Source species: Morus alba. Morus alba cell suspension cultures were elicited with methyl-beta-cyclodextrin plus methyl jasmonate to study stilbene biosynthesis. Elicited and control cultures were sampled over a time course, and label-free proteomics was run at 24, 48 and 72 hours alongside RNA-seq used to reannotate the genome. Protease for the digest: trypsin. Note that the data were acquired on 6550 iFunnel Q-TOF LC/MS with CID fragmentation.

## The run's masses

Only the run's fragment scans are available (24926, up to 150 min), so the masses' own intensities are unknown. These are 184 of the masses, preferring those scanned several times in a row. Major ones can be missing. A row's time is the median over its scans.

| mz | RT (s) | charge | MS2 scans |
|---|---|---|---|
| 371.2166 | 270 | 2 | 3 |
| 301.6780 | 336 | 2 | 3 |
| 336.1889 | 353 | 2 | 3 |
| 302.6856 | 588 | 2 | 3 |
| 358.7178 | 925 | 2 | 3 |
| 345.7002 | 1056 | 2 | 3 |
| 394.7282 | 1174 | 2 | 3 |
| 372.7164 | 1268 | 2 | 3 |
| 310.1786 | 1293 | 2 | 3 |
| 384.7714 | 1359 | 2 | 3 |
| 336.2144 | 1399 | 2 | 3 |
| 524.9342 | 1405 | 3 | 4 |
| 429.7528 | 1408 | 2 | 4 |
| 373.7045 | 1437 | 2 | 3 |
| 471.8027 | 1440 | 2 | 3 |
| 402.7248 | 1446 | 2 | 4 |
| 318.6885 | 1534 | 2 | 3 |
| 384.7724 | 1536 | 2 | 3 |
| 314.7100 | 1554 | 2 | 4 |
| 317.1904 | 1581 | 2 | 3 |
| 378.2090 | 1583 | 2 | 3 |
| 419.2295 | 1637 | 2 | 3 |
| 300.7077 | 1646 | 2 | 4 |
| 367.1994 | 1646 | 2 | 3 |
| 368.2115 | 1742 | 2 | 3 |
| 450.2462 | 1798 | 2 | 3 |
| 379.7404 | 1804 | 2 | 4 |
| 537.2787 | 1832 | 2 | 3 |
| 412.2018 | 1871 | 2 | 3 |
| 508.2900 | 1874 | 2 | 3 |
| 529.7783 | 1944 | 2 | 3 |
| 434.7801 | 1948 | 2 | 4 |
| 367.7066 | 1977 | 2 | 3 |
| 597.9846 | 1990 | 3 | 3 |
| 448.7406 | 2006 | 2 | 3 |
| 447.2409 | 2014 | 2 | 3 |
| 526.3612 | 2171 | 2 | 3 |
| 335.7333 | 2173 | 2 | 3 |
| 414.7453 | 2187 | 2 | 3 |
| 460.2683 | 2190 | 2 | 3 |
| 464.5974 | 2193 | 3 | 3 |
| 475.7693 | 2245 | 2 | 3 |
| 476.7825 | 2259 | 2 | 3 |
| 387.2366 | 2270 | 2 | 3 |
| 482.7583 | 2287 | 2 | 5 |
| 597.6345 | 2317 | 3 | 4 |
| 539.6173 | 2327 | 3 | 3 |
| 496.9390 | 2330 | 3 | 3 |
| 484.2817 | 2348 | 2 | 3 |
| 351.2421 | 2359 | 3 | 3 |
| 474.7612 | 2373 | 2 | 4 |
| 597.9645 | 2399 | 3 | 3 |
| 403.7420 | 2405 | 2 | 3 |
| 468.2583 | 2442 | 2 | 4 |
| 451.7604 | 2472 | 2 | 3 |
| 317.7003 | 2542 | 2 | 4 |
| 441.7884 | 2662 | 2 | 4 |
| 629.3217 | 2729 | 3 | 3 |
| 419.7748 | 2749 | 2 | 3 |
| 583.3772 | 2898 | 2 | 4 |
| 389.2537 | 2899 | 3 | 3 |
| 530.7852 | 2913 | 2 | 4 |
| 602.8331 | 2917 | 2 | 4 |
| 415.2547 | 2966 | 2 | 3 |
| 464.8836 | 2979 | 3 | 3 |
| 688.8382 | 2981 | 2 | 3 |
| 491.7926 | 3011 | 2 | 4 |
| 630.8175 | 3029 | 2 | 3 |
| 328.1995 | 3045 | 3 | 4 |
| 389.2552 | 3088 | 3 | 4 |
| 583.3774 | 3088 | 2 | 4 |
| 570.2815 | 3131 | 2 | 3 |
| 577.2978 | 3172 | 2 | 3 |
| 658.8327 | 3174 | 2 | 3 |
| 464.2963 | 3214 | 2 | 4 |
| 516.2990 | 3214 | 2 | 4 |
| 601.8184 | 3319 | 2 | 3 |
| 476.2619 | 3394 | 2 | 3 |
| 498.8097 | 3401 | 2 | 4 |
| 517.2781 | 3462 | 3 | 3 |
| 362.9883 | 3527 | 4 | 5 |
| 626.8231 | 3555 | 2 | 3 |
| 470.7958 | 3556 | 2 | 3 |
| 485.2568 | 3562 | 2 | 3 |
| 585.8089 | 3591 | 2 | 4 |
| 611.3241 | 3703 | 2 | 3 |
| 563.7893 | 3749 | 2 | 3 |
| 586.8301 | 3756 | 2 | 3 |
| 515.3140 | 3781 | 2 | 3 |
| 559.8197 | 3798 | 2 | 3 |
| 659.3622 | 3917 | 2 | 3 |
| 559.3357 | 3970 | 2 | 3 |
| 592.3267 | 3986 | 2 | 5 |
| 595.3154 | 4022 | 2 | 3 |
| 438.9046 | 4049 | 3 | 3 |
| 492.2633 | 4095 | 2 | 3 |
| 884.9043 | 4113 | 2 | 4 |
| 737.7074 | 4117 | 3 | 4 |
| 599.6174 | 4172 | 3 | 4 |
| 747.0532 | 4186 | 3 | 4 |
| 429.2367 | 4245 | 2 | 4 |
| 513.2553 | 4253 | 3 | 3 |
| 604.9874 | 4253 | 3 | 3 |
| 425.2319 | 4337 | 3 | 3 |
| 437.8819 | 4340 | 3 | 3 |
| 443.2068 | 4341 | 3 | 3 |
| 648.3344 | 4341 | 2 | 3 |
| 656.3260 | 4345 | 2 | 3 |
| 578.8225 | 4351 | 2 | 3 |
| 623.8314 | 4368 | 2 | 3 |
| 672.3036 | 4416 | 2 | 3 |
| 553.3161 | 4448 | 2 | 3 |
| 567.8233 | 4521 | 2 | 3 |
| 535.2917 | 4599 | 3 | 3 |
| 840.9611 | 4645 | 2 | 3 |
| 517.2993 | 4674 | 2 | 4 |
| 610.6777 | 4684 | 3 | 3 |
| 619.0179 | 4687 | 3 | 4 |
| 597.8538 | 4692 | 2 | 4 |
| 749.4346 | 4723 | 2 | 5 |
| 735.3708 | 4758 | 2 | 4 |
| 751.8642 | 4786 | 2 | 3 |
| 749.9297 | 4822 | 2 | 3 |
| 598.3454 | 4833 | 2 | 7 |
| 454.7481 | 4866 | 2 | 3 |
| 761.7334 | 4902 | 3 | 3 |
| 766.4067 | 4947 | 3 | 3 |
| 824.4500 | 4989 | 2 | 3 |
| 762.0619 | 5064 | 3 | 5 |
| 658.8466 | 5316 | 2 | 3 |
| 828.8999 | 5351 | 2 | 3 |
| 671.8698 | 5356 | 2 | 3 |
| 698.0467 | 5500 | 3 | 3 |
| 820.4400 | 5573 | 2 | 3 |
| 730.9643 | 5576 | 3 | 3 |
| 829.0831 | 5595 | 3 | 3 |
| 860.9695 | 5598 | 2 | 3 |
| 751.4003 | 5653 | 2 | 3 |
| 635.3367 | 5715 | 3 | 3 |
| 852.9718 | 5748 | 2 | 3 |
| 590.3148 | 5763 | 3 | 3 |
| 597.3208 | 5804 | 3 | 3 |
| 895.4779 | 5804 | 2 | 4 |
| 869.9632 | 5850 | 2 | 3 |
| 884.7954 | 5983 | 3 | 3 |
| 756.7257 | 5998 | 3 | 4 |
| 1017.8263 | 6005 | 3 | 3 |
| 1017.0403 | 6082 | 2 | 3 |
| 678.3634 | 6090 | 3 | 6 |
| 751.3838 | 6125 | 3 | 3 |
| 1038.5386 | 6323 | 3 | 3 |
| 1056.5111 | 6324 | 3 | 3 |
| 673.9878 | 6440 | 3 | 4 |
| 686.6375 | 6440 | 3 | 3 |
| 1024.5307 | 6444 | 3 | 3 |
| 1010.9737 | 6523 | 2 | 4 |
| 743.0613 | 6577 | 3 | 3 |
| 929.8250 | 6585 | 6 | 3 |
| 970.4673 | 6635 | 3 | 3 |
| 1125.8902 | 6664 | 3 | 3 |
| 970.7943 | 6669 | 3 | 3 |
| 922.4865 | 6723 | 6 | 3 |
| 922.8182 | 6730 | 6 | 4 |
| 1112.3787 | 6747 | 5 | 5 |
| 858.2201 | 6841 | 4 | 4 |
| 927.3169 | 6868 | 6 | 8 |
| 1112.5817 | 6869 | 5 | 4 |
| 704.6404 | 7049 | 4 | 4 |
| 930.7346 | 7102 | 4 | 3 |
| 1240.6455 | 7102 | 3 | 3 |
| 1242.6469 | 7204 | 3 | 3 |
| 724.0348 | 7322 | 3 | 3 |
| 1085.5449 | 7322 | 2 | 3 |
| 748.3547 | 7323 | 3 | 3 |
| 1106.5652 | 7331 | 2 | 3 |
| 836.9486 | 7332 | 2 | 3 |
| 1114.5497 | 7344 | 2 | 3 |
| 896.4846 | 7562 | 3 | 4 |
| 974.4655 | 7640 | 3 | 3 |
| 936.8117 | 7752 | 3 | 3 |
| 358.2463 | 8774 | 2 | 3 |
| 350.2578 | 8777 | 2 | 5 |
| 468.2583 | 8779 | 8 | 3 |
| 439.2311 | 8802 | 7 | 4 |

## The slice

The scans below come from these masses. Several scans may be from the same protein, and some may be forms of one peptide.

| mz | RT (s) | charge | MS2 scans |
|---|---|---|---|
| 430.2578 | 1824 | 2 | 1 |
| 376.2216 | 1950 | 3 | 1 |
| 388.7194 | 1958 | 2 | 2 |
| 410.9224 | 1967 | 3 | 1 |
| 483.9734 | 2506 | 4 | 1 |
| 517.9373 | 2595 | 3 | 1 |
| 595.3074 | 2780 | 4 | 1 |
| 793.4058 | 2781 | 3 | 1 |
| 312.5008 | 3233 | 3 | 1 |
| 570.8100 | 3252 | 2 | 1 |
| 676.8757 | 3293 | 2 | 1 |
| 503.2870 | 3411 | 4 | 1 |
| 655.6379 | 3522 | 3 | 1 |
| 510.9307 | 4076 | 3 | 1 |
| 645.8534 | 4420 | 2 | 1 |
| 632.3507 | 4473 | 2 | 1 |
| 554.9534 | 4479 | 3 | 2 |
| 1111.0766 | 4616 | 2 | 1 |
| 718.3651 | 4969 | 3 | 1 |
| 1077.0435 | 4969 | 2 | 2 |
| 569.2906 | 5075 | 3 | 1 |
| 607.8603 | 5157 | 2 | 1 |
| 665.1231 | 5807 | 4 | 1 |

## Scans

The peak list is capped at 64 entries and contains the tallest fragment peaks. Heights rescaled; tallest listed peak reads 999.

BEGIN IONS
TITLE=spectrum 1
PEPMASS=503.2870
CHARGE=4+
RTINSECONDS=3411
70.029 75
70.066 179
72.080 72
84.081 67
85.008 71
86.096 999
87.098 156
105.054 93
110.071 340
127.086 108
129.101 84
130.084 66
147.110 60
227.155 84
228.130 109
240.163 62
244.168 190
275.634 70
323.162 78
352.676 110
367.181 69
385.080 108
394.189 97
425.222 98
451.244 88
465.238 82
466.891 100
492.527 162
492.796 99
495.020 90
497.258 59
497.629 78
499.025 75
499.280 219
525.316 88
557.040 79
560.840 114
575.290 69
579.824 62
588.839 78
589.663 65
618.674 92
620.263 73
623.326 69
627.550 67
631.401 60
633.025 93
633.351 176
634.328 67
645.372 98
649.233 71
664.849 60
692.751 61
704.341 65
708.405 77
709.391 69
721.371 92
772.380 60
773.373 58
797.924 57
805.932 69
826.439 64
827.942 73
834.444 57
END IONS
Candidate sequences: no reliable match

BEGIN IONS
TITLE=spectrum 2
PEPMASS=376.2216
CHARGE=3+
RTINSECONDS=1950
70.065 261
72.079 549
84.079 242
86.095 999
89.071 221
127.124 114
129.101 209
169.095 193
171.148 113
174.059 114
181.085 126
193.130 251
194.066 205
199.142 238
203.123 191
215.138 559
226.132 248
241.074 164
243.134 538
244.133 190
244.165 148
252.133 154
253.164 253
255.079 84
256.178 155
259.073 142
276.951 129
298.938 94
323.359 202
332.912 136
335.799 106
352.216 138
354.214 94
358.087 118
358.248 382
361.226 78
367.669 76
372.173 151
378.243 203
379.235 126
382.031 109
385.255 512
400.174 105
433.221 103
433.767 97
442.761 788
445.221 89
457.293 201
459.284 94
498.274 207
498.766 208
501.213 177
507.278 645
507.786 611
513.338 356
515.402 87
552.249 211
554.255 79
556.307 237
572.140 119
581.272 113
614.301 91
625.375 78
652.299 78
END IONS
Candidate sequences:
#1 LEEIEKPLR (prob. 0.95)
Source protein: Nuclear matrix constituent protein 1-like protein (L484_009144, W9R5Q2, Morus notabilis)
Fragment assignments: [(70.065, "imm P"), (84.079, "imm K-NH3"), (86.095, "imm L/I"), (193.130, "y3++"), (215.138, "a2"), (243.134, "b2"), (372.173, "b3"), (378.243, "y6++"), (385.255, "y3"), (433.767, "y7-H2O++"), (442.761, "y7++"), (498.274, "y8-H2O++"), (498.766, "y8-NH3++"), (501.213, "int. EEIE"), (507.278, "y8++"), (614.301, "b5"), (625.375, "y5-NH3")]

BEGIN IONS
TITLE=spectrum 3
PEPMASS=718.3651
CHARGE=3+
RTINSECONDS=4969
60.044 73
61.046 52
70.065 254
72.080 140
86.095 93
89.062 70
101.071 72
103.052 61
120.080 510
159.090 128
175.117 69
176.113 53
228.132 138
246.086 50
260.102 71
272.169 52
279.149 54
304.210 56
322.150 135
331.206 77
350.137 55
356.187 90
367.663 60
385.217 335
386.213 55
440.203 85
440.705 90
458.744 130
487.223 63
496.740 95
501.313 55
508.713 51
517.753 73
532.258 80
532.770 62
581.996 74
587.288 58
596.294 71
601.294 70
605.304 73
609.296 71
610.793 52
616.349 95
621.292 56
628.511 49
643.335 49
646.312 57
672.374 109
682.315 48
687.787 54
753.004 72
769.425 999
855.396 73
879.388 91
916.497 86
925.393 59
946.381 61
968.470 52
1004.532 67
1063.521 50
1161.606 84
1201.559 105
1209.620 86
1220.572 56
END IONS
Candidate sequences:
#1 WYGSVSAQLASSFPGNAVGVR (prob. 0.90)
Source protein: Elongation factor 1-beta 1 (L484_022530, W9R533, Morus notabilis)
Fragment assignments: [(60.044, "imm S"), (70.065, "imm P"), (72.080, "imm V"), (86.095, "imm L/I"), (101.071, "imm Q"), (120.080, "imm F"), (159.090, "imm W"), (175.117, "y1"), (228.132, "int. AVG"), (322.150, "a2"), (331.206, "y3"), (385.217, "y8++"), (458.744, "y9++"), (501.313, "y5"), (672.374, "y7"), (769.425, "y8"), (879.388, "b8"), (916.497, "y9"), (1063.521, "b10"), (1161.606, "y12"), (1220.572, "b12-NH3")]

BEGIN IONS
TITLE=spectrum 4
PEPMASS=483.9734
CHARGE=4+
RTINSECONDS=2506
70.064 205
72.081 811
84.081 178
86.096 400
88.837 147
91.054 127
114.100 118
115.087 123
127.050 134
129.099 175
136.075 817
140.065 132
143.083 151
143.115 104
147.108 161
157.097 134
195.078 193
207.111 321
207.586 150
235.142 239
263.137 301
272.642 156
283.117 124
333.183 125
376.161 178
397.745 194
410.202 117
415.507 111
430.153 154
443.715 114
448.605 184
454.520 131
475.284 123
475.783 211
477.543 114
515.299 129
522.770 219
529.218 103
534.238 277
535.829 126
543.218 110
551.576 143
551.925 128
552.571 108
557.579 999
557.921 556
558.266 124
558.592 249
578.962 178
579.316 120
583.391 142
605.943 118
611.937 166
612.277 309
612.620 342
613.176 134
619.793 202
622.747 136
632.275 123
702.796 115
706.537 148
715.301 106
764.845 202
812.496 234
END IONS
Candidate sequences:
#1 VYAAVSEKPGDSFPNASR, carrying a calcium ion in place of two protons (+37.947 Da) at an undetermined site (prob. 0.30)
#2 anything else (prob. 0.70)
Source protein: Elongation factor 1-beta 1 (L484_022530, W9R533, Morus notabilis), if the peptide is right
Fragment assignments: [(70.064, "imm P"), (72.081, "imm V"), (84.081, "imm K-NH3"), (136.075, "imm Y"), (235.142, "a2"), (263.137, "b2"), (272.642, "y5++"), (333.183, "y3"), (543.218, "y10++"), (557.579, "y16+++"), (611.937, "y17+++"), (612.277, "y17+++ M+1"), (715.301, "y13++"), (764.845, "y14++")]

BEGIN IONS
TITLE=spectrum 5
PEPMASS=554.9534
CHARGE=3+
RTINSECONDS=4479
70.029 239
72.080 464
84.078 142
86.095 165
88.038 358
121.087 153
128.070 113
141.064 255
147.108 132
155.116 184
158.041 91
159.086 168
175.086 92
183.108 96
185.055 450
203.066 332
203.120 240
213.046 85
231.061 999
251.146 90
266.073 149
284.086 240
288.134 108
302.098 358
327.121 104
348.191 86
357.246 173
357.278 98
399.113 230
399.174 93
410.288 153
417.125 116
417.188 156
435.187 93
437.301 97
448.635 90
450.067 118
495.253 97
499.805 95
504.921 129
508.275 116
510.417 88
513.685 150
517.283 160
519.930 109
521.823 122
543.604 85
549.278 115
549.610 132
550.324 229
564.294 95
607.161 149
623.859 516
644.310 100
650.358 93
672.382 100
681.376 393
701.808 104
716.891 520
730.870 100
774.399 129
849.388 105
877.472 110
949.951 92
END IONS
Candidate sequences:
#1 DDADFTWEVVKPLK (prob. 0.99)
Source protein: S-adenosylmethionine synthase (L484_025140, W9RAW2, Morus notabilis)
Fragment assignments: [(72.080, "imm V"), (86.095, "imm L/I"), (88.038, "a1"), (203.066, "a2"), (231.061, "b2"), (284.086, "b3-H2O"), (288.134, "int. TW"), (302.098, "b3"), (357.246, "y3"), (399.113, "b4-H2O"), (417.125, "b4"), (435.187, "int. ADFT"), (499.805, "y8++"), (549.278, "p-NH3+++"), (549.610, "p-NH3+++ M+1"), (550.324, "y9++"), (623.859, "y10++"), (672.382, "y11-H2O++"), (681.376, "y11++"), (716.891, "y12++"), (774.399, "y13++")]

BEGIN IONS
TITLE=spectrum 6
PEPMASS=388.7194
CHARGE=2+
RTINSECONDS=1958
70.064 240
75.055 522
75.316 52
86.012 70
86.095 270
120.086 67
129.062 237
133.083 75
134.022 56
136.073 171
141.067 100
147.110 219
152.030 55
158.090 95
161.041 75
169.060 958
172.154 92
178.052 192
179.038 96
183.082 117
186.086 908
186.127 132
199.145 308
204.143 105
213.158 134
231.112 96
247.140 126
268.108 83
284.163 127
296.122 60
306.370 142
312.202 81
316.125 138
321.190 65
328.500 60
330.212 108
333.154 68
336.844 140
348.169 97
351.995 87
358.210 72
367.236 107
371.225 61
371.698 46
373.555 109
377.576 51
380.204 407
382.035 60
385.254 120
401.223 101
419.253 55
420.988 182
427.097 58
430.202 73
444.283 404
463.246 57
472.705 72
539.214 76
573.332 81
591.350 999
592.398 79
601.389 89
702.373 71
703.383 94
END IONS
Candidate sequences:
#1 GQFPLSK (prob. 0.75)
#2 anything else (prob. 0.25)
Source protein: Quinone oxidoreductase-like protein (L484_020497, W9S0M4, Morus notabilis), if the peptide is right
Fragment assignments: [(70.064, "imm P"), (86.095, "imm L/I"), (147.110, "y1"), (158.090, "a2"), (169.060, "b2-NH3"), (186.086, "b2"), (316.125, "b3-NH3"), (333.154, "b3"), (358.210, "int. FPL"), (380.204, "p-NH3++"), (430.202, "b4"), (444.283, "y4"), (573.332, "y5-H2O"), (591.350, "y5"), (702.373, "y6-NH3")]

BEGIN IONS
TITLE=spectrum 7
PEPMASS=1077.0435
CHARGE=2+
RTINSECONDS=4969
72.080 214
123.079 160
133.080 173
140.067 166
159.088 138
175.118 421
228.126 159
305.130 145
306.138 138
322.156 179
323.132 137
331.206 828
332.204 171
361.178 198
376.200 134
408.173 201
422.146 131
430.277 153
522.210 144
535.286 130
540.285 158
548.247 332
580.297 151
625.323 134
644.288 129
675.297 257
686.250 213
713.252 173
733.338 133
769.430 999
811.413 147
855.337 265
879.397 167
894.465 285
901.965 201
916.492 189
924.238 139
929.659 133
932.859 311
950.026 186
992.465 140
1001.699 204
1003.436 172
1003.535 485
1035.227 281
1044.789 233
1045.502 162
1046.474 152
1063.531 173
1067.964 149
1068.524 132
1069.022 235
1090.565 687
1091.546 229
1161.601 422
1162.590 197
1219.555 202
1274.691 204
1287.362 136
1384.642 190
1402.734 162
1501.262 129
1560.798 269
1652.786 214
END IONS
The same neutral mass as scan 3, in a different charge state and at about the same time. The peaks in common include that scan's b8, b10, y1, y3, y8, y9 and y12.
Candidate sequences:
#1 WYGSVSAQLASSFPGNAVGVR (prob. 0.99)
Source protein: Elongation factor 1-beta 1 (L484_022530, W9R533, Morus notabilis)
Fragment assignments: [(72.080, "imm V"), (175.118, "y1"), (322.156, "a2"), (331.206, "y3"), (430.277, "y4"), (733.338, "b7-H2O"), (769.430, "y8"), (879.397, "b8"), (916.492, "y9"), (992.465, "b9"), (1003.535, "y10"), (1045.502, "b10-H2O"), (1046.474, "b10-NH3"), (1063.531, "b10"), (1068.524, "p-NH3++"), (1069.022, "p-NH3++ M+1"), (1090.565, "y11"), (1161.601, "y12"), (1219.555, "b12-H2O"), (1274.691, "y13"), (1384.642, "b13"), (1402.734, "y14"), (1560.798, "y16"), (1652.786, "b16")]

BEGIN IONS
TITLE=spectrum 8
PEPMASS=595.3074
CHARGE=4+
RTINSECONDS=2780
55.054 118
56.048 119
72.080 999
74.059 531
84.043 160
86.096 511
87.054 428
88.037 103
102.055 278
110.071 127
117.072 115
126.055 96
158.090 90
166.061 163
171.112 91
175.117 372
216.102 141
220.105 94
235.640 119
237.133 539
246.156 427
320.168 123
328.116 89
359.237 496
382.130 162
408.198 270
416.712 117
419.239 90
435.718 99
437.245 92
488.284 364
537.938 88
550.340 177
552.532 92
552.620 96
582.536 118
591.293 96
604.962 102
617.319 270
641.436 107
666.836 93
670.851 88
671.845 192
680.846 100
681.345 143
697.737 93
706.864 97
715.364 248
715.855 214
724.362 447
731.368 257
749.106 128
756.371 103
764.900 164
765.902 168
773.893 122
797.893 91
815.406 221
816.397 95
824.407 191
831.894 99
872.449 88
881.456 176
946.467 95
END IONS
Candidate sequences: not identified

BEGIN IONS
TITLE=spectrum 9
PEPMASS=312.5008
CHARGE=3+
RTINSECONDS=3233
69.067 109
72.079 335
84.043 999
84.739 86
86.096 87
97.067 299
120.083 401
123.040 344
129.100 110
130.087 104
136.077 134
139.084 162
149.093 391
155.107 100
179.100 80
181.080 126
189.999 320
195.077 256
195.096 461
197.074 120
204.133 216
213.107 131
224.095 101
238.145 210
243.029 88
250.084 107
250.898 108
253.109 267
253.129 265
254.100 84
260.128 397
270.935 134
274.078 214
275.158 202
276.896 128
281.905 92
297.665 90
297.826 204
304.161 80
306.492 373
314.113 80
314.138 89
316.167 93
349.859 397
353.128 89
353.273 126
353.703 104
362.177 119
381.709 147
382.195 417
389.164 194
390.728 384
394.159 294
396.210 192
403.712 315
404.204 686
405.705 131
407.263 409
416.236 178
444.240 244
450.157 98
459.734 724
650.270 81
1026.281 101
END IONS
Candidate sequences: unidentified

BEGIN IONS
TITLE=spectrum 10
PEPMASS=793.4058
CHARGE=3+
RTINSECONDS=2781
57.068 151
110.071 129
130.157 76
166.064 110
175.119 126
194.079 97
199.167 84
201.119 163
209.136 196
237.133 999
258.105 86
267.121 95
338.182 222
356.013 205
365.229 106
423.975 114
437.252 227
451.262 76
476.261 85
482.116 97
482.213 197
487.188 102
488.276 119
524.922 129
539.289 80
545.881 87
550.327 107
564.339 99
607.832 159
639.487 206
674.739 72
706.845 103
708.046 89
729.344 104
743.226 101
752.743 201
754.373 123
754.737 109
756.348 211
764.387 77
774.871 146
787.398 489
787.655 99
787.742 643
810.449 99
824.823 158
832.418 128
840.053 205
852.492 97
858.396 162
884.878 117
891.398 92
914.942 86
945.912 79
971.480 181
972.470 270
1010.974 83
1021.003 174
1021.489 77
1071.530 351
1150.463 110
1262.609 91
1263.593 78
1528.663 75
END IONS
Candidate sequences:
#1 VHTVLISTQHDESVSNE(me)EIAR (prob. 0.30)
#2 VHTVLISTQHDESVSNEE(me)IAR (prob. 0.05)
#3 anything else (prob. 0.65)
Source protein: a variant or close relative of S-adenosylmethionine synthase (L484_025140, W9RAW2, Morus notabilis), if the peptide is right
Fragment assignments, assuming the first: [(110.071, "imm H"), (175.119, "y1"), (209.136, "a2"), (237.133, "b2"), (338.182, "b3"), (437.252, "b4"), (488.276, "y4"), (550.327, "b5"), (787.398, "p-H2O+++"), (787.742, "p-NH3+++"), (832.418, "y7"), (858.396, "y15++"), (914.942, "y16++"), (971.480, "y17++"), (1021.003, "y18++"), (1071.530, "y19++"), (1262.609, "y11")]

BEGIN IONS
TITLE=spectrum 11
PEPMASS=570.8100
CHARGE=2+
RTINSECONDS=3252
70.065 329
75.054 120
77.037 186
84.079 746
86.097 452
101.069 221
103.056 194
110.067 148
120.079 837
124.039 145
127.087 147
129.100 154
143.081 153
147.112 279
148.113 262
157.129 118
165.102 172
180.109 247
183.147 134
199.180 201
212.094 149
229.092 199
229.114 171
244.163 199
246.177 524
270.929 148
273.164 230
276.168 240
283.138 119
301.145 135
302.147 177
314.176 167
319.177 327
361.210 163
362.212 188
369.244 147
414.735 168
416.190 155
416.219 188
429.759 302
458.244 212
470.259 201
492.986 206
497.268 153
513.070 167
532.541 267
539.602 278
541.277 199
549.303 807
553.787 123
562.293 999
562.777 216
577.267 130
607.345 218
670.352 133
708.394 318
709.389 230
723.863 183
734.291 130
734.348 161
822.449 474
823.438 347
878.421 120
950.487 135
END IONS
Candidate sequences:
#1 FK(carb)NTVFDVK (prob. 0.90)
Source protein: Mitochondrial outer membrane protein porin 2 (L484_009397, W9RIY9, Morus notabilis)
Fragment assignments: [(120.079, "imm F"), (147.112, "y1"), (246.177, "y2"), (302.147, "b2-NH3"), (319.177, "b2"), (361.210, "y3"), (416.190, "b3-NH3"), (497.268, "y8++"), (562.293, "p-NH3++"), (607.345, "y5"), (708.394, "y6"), (822.449, "y7"), (878.421, "b7-NH3")]

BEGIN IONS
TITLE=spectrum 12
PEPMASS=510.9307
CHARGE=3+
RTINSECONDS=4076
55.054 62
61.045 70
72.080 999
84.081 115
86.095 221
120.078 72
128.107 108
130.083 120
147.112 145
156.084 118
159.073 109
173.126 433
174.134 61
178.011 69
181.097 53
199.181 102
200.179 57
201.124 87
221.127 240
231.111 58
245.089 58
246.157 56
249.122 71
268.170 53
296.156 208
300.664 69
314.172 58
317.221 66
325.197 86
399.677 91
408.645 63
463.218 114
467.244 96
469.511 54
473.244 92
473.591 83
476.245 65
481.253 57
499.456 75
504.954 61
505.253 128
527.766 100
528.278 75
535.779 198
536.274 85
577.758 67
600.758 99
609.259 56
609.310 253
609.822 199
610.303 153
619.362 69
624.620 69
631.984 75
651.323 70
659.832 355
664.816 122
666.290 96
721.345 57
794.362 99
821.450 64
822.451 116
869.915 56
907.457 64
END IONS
Candidate sequences:
#1 (ac)-AVTFSDLHTEAGLK (prob. 0.90)
Source protein: Elongation factor 1-beta 1 (L484_022530, W9R533, Morus notabilis)
Fragment assignments: [(72.080, "imm V"), (84.081, "imm K-NH3"), (86.095, "imm L/I"), (120.078, "imm F"), (147.112, "y1"), (296.156, "b3-H2O"), (314.172, "b3"), (317.221, "y3"), (463.218, "int. FSDL"), (505.253, "p-NH3+++"), (535.779, "y10++"), (609.310, "y11++"), (651.323, "y12-NH3++"), (659.832, "y12++")]

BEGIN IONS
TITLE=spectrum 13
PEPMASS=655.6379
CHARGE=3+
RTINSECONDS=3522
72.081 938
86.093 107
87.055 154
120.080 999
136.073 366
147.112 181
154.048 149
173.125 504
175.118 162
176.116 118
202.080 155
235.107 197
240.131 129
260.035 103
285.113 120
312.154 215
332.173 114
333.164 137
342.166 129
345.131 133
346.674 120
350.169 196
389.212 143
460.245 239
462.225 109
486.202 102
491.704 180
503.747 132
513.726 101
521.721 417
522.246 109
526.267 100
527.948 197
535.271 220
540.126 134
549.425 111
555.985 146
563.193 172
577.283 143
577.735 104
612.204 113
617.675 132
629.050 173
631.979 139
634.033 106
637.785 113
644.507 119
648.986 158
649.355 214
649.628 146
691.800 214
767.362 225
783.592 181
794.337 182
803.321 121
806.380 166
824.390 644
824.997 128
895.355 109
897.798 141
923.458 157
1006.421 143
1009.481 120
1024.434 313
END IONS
Candidate sequences:
#1 FSTNENTFTVGGSYAVDR (prob. 0.90)
Source protein: Mitochondrial outer membrane protein porin 2 (L484_009397, W9RIY9, Morus notabilis)
Fragment assignments: [(72.081, "imm V"), (87.055, "imm N"), (120.080, "imm F"), (136.073, "imm Y"), (175.118, "y1"), (202.080, "int. GGS"), (235.107, "b2"), (346.674, "y6-H2O++"), (350.169, "int. TFT"), (389.212, "y3"), (460.245, "y4"), (462.225, "y9++"), (503.747, "y10-H2O++"), (577.283, "y11-H2O++"), (649.628, "p-H2O+++"), (767.362, "y7"), (794.337, "b7"), (806.380, "y8-H2O"), (824.390, "y8"), (923.458, "y9"), (1024.434, "b9-H2O")]

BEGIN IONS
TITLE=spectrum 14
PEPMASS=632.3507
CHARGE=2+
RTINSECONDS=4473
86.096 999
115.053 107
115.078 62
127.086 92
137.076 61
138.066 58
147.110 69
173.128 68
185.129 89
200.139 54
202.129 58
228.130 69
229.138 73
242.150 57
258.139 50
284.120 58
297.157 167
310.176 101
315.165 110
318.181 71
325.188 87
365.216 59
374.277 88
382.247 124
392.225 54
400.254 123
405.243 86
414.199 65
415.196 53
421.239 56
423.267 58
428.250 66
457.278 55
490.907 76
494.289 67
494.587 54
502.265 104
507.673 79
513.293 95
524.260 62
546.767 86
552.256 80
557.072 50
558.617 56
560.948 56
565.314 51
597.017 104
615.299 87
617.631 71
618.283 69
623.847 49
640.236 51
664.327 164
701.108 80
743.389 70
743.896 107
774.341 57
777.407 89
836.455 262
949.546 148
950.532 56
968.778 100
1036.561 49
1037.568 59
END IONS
Candidate sequences:
#1 GGLSIGDVAAIYK (prob. 0.99)
Source protein: Mitochondrial outer membrane protein porin 2 (L484_009397, W9RIY9, Morus notabilis)
Fragment assignments: [(86.096, "imm L/I"), (200.139, "a3"), (228.130, "b3"), (242.150, "int. VAA"), (297.157, "b4-H2O"), (310.176, "y2"), (315.165, "b4"), (400.254, "a5"), (423.267, "y3"), (428.250, "b5"), (494.289, "y4"), (623.847, "p-NH3++"), (836.455, "y8"), (949.546, "y9"), (1036.561, "y10"), (1037.568, "y10 M+1")]

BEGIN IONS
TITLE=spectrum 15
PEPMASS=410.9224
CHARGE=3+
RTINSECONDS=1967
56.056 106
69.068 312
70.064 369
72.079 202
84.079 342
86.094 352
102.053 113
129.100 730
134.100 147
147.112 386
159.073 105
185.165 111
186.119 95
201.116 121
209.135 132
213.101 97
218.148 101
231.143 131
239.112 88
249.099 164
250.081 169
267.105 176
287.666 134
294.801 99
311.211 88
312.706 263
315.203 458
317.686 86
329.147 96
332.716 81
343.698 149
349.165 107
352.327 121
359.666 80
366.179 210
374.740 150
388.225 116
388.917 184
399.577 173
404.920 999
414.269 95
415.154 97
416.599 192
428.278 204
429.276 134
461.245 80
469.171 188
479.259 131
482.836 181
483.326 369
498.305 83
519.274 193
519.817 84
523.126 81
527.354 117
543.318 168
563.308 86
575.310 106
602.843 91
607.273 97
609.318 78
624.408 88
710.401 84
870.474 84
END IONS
Candidate sequences:
#1 EHVIKPVIPAK (prob. 0.99)
Source protein: a variant or close relative of S-adenosylmethionine synthase (L484_025140, W9RAW2, Morus notabilis)
Fragment assignments: [(70.064, "imm P"), (72.079, "imm V"), (84.079, "imm K-NH3"), (86.094, "imm L/I"), (102.053, "a1"), (129.100, "y1-H2O"), (147.112, "y1"), (218.148, "y2"), (239.112, "a2"), (249.099, "b2-H2O"), (267.105, "b2"), (312.706, "y6++"), (315.203, "y3"), (343.698, "b6-H2O++"), (366.179, "b3"), (404.920, "p-H2O+++"), (428.278, "y4"), (461.245, "b4-H2O"), (479.259, "b4"), (482.836, "y9++"), (498.305, "b9-H2O++"), (527.354, "y5"), (624.408, "y6")]

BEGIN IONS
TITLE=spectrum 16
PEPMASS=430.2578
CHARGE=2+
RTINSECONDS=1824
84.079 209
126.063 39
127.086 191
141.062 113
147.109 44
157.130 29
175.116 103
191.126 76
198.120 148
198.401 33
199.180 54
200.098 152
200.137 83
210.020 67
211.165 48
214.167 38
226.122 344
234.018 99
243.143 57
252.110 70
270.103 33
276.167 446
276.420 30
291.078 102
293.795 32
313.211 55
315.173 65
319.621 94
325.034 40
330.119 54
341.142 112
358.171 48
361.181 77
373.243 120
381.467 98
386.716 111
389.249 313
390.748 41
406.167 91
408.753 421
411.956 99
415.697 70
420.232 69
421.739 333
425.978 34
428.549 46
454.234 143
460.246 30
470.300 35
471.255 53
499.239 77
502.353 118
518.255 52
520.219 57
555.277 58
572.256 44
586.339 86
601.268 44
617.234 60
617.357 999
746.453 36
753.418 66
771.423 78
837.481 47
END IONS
Candidate sequences:
#1 AK(carb)DLLTR (prob. 0.75)
#2 (carb)-AKDLLTR (prob. 0.15)
Source protein: Mitochondrial outer membrane protein porin 2 (L484_009397, W9RIY9, Morus notabilis)
Fragment assignments, assuming the first: [(175.116, "y1"), (226.122, "b2-NH3"), (243.143, "b2"), (276.167, "y2"), (341.142, "b3-NH3"), (358.171, "b3"), (389.249, "y3"), (421.739, "p-NH3++"), (454.234, "b4-NH3"), (471.255, "b4"), (617.357, "y5"), (771.423, "y6-NH3")]

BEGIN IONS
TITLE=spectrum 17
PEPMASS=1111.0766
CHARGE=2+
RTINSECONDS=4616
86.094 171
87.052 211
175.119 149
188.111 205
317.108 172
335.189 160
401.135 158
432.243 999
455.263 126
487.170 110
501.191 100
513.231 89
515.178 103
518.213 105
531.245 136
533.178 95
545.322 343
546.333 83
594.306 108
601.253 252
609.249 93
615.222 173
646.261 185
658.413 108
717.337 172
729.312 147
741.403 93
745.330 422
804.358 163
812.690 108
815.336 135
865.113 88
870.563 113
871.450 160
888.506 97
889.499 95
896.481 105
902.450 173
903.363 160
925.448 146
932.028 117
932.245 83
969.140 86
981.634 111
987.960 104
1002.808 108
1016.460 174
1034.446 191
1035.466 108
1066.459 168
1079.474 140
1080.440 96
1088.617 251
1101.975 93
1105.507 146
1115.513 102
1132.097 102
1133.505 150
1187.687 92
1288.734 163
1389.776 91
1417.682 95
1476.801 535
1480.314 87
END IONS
Candidate sequences:
#1 VDTDSNISTTVTVTEILPSTK (prob. 0.99)
Source protein: Mitochondrial outer membrane protein porin 2 (L484_009397, W9RIY9, Morus notabilis)
Fragment assignments: [(86.094, "imm L/I"), (317.108, "int. DSN"), (335.189, "y3"), (432.243, "y4"), (518.213, "b5"), (545.322, "y5"), (615.222, "b6-NH3"), (658.413, "y6"), (717.337, "a7"), (745.330, "b7"), (815.336, "b8-NH3"), (888.506, "y8"), (1016.460, "b10-H2O"), (1034.446, "b10"), (1088.617, "y10"), (1115.513, "b11-H2O"), (1187.687, "y11"), (1288.734, "y12"), (1389.776, "y13"), (1417.682, "b14-NH3"), (1476.801, "y14")]

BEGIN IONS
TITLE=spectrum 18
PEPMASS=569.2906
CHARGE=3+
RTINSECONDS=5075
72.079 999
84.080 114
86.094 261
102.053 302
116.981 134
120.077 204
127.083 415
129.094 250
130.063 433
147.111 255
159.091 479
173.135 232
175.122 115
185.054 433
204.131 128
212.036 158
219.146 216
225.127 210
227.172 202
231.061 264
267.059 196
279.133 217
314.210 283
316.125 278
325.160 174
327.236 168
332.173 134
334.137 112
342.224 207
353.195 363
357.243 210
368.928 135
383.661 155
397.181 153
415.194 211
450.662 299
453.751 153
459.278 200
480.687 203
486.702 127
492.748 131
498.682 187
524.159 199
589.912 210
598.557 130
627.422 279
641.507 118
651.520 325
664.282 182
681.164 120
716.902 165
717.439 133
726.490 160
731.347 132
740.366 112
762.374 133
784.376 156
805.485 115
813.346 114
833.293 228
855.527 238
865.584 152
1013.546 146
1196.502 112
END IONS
Candidate sequences:
#1 DDADFTWEVVK(carb)PLK (prob. 0.25)
#2 DDADFTWEVVKPLK(carb) (prob. 0.15)
#3 anything else (prob. 0.60)
Source protein: S-adenosylmethionine synthase (L484_025140, W9RAW2, Morus notabilis), if the peptide is right
Fragment assignments, assuming the first: [(72.079, "imm V"), (84.080, "imm K-NH3"), (86.094, "imm L/I"), (102.053, "imm E"), (147.111, "y1"), (159.091, "imm W"), (231.061, "b2"), (314.210, "y5++"), (334.137, "int. ADF"), (357.243, "y3"), (415.194, "int. WEV"), (627.422, "y5"), (726.490, "y6"), (855.527, "y7")]

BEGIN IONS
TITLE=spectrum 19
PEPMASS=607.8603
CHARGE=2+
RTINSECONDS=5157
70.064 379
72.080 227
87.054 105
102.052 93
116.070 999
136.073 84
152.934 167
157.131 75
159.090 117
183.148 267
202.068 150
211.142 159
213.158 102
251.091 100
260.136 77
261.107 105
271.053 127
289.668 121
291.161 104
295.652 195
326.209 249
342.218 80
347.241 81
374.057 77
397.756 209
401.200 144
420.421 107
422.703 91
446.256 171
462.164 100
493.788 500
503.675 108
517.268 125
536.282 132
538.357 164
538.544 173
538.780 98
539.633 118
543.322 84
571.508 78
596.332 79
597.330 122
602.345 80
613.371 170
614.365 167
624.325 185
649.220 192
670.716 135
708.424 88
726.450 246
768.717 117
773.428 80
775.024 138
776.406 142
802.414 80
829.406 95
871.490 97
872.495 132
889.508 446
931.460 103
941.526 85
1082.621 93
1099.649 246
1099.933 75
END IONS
Candidate sequences:
#1 ATGK(carb)IVIYPIP (prob. 0.45)
#2 (carb)-ATGKIVIYPIP (prob. 0.25)
#3 anything else (prob. 0.30)
Source protein: Quinone oxidoreductase-like protein (L484_020497, W9S0M4, Morus notabilis), if the peptide is right
Fragment assignments, assuming the first: [(70.064, "imm P"), (72.080, "imm V"), (116.070, "y1"), (211.142, "y2-H2O"), (326.209, "y3"), (493.788, "b9++"), (596.332, "b6-NH3"), (602.345, "y5"), (613.371, "b6"), (726.450, "b7"), (871.490, "b8-H2O"), (872.495, "b8-NH3"), (889.508, "b8"), (1082.621, "b10-NH3"), (1099.649, "b10")]

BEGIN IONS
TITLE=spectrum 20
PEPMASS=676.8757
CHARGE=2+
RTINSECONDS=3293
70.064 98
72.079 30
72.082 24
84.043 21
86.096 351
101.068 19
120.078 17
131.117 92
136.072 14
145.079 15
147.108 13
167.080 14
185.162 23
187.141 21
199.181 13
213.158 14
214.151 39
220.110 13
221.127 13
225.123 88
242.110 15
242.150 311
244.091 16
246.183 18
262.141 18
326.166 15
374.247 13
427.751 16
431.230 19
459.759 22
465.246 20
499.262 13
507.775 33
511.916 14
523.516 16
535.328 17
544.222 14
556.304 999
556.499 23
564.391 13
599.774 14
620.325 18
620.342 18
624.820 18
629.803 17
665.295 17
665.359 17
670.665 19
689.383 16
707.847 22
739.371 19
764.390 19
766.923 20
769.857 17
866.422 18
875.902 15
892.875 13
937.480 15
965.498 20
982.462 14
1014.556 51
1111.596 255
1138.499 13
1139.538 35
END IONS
Candidate sequences:
#1 IQPPVESLDQVK (prob. 0.99)
Source protein: monodehydroascorbate reductase (NADH) (L484_013778, W9QI51, Morus notabilis)
Fragment assignments: [(70.064, "imm P"), (72.082, "imm V"), (86.096, "imm L/I"), (214.151, "a2"), (225.123, "b2-NH3"), (242.150, "b2"), (244.091, "int. DQ"), (246.183, "y2"), (374.247, "y3"), (499.262, "y9-NH3++"), (507.775, "y9++"), (535.328, "b5"), (556.304, "y10++"), (620.325, "y11++"), (689.383, "y6"), (1014.556, "y9"), (1111.596, "y10")]

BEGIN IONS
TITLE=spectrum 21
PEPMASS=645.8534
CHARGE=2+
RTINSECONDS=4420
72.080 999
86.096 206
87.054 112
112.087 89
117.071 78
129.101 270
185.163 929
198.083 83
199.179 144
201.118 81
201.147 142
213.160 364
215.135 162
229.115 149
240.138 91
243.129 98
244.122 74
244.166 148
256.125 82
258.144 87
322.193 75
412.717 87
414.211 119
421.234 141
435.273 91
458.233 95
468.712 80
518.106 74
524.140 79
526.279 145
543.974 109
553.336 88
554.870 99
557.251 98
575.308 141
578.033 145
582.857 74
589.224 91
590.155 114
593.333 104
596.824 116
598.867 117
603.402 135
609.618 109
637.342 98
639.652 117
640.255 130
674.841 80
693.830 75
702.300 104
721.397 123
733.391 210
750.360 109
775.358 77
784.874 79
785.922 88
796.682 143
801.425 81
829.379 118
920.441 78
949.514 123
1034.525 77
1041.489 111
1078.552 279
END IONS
Candidate sequences:
#1 VIEDLQSALFR (prob. 0.99)
Source protein: Uncharacterized protein (L484_001366, W9SDG9, Morus notabilis)
Fragment assignments: [(72.080, "imm V"), (86.096, "imm L/I"), (112.087, "imm R-NH3"), (185.163, "a2"), (213.160, "b2"), (322.193, "y2"), (435.273, "y3"), (593.333, "y5"), (637.342, "p-NH3++"), (721.397, "y6"), (949.514, "y8"), (1078.552, "y9")]

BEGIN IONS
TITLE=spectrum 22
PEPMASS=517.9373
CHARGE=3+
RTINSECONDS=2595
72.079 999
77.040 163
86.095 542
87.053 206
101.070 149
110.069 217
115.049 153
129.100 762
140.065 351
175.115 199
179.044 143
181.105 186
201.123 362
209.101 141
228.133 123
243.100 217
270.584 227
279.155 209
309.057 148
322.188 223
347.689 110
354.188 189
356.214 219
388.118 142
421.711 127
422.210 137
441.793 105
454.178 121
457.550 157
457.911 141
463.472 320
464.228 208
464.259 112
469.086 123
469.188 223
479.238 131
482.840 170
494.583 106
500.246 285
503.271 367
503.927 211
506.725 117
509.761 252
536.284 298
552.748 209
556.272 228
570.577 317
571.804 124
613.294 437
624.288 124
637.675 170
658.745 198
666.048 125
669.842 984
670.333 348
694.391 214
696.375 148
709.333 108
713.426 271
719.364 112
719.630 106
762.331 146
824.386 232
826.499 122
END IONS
Candidate sequences:
#1 GGVLNVHLDEQSQR (prob. 0.90)
Source protein: Putative isomerase (L484_025047, W9QT51, Morus notabilis)
Fragment assignments: [(72.079, "imm V"), (86.095, "imm L/I"), (87.053, "a2"), (101.070, "imm Q"), (110.069, "imm H"), (115.049, "b2"), (175.115, "y1"), (464.259, "int. LNVH"), (500.246, "y4-H2O"), (556.272, "y9++"), (613.294, "y10++"), (669.842, "y11++"), (719.364, "y12++"), (762.331, "y6")]

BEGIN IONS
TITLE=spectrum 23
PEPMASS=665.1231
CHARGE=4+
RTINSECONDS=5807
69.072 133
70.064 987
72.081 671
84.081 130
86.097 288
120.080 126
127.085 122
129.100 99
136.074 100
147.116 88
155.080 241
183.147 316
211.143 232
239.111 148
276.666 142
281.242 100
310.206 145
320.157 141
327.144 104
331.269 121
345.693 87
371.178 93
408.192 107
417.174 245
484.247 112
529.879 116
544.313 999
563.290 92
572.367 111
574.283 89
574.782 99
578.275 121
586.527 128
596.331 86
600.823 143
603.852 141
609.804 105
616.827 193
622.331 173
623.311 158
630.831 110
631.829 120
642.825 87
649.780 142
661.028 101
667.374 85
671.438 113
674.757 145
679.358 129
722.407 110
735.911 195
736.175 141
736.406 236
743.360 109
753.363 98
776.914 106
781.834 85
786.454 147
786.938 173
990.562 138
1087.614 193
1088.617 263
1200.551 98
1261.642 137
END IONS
Candidate sequences:
#1 (fo)-M(ox)HGLLKHADTLPIVPGFDVAGVVVK (prob. 0.20)
#2 M(ox)HGLLKHADT(fo)LPIVPGFDVAGVVVK (prob. 0.10)
#3 anything else (prob. 0.70)
Source protein: Quinone oxidoreductase-like protein (L484_020497, W9S0M4, Morus notabilis), if the peptide is right
Fragment assignments, assuming the first: [(70.064, "imm P"), (72.081, "imm V"), (84.081, "imm K-NH3"), (86.097, "imm L/I"), (120.080, "imm F"), (417.174, "int. PGFD"), (544.313, "y11++"), (572.367, "y6"), (574.782, "b10++"), (578.275, "b5-H2O"), (671.438, "y7"), (776.914, "b14-H2O++"), (990.562, "y10"), (1087.614, "y11"), (1261.642, "b11")]

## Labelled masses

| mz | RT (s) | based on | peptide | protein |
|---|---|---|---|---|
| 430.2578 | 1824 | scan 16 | AK(carb)DLLTR (site uncertain) | Mitochondrial outer membrane protein porin 2 (W9RIY9) |
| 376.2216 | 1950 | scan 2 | LEEIEKPLR | Nuclear matrix constituent protein 1-like protein (W9R5Q2) |
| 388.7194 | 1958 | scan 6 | GQFPLSK (uncertain) | Quinone oxidoreductase-like protein (W9S0M4), if the peptide is right |
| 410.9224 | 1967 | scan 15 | EHVIKPVIPAK | a variant or close relative of S-adenosylmethionine synthase (W9RAW2) |
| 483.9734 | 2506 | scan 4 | VYAAVSEKPGDSFPNASR and a calcium ion in place of two protons (+37.947 Da), position not fixed by the fragments (only a guess) | Elongation factor 1-beta 1 (W9R533), if the peptide is right |
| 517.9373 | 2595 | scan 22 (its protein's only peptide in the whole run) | GGVLNVHLDEQSQR | Putative isomerase (W9QT51) (rests on one peptide) |
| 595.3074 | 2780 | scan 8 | not assigned | - |
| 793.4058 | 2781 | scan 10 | VHTVLISTQHDESVSNE(me)EIAR (only a guess) | a variant or close relative of S-adenosylmethionine synthase (W9RAW2), if the peptide is right |
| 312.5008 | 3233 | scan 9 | not assigned | - |
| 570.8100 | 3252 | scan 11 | FK(carb)NTVFDVK | Mitochondrial outer membrane protein porin 2 (W9RIY9) |
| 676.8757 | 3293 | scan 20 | IQPPVESLDQVK | monodehydroascorbate reductase (NADH) (W9QI51) |
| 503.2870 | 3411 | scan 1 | not assigned | - |
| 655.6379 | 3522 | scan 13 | FSTNENTFTVGGSYAVDR | Mitochondrial outer membrane protein porin 2 (W9RIY9) |
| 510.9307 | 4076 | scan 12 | (ac)-AVTFSDLHTEAGLK | Elongation factor 1-beta 1 (W9R533) |
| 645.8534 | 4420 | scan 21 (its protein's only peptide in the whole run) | VIEDLQSALFR | Uncharacterized protein (W9SDG9) (rests on one peptide) |
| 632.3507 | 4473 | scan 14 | GGLSIGDVAAIYK | Mitochondrial outer membrane protein porin 2 (W9RIY9) |
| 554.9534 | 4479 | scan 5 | DDADFTWEVVKPLK | S-adenosylmethionine synthase (W9RAW2) |
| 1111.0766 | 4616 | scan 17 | VDTDSNISTTVTVTEILPSTK | Mitochondrial outer membrane protein porin 2 (W9RIY9) |
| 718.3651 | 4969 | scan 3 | WYGSVSAQLASSFPGNAVGVR | Elongation factor 1-beta 1 (W9R533) |
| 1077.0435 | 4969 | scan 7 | WYGSVSAQLASSFPGNAVGVR | Elongation factor 1-beta 1 (W9R533) |
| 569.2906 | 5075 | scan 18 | DDADFTWEVVK(carb)PLK (only a guess) | S-adenosylmethionine synthase (W9RAW2), if the peptide is right |
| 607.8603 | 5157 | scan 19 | ATGK(carb)IVIYPIP (only a guess) | Quinone oxidoreductase-like protein (W9S0M4), if the peptide is right |
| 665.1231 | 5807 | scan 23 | (fo)-M(ox)HGLLKHADTLPIVPGFDVAGVVVK (only a guess) | Quinone oxidoreductase-like protein (W9S0M4), if the peptide is right |

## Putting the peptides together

- Scans 3, 7 and 12: 2 peptides of Elongation factor 1-beta 1 (L484_022530, W9R533, Morus notabilis). These scans cover residues 2-15 and 57-77 of its 222 residues. Scan 4 may belong here too.
- Scans 5 and 15: 2 peptides of S-adenosylmethionine synthase (L484_025140, W9RAW2, Morus notabilis) or of its close relatives. Scans 10 and 18 may belong here too.
- Scans 11, 13, 14, 16 and 17: 5 peptides of Mitochondrial outer membrane protein porin 2 (L484_009397, W9RIY9, Morus notabilis). These scans cover residues 15-21, 49-91 and 206-223 of its 276 residues.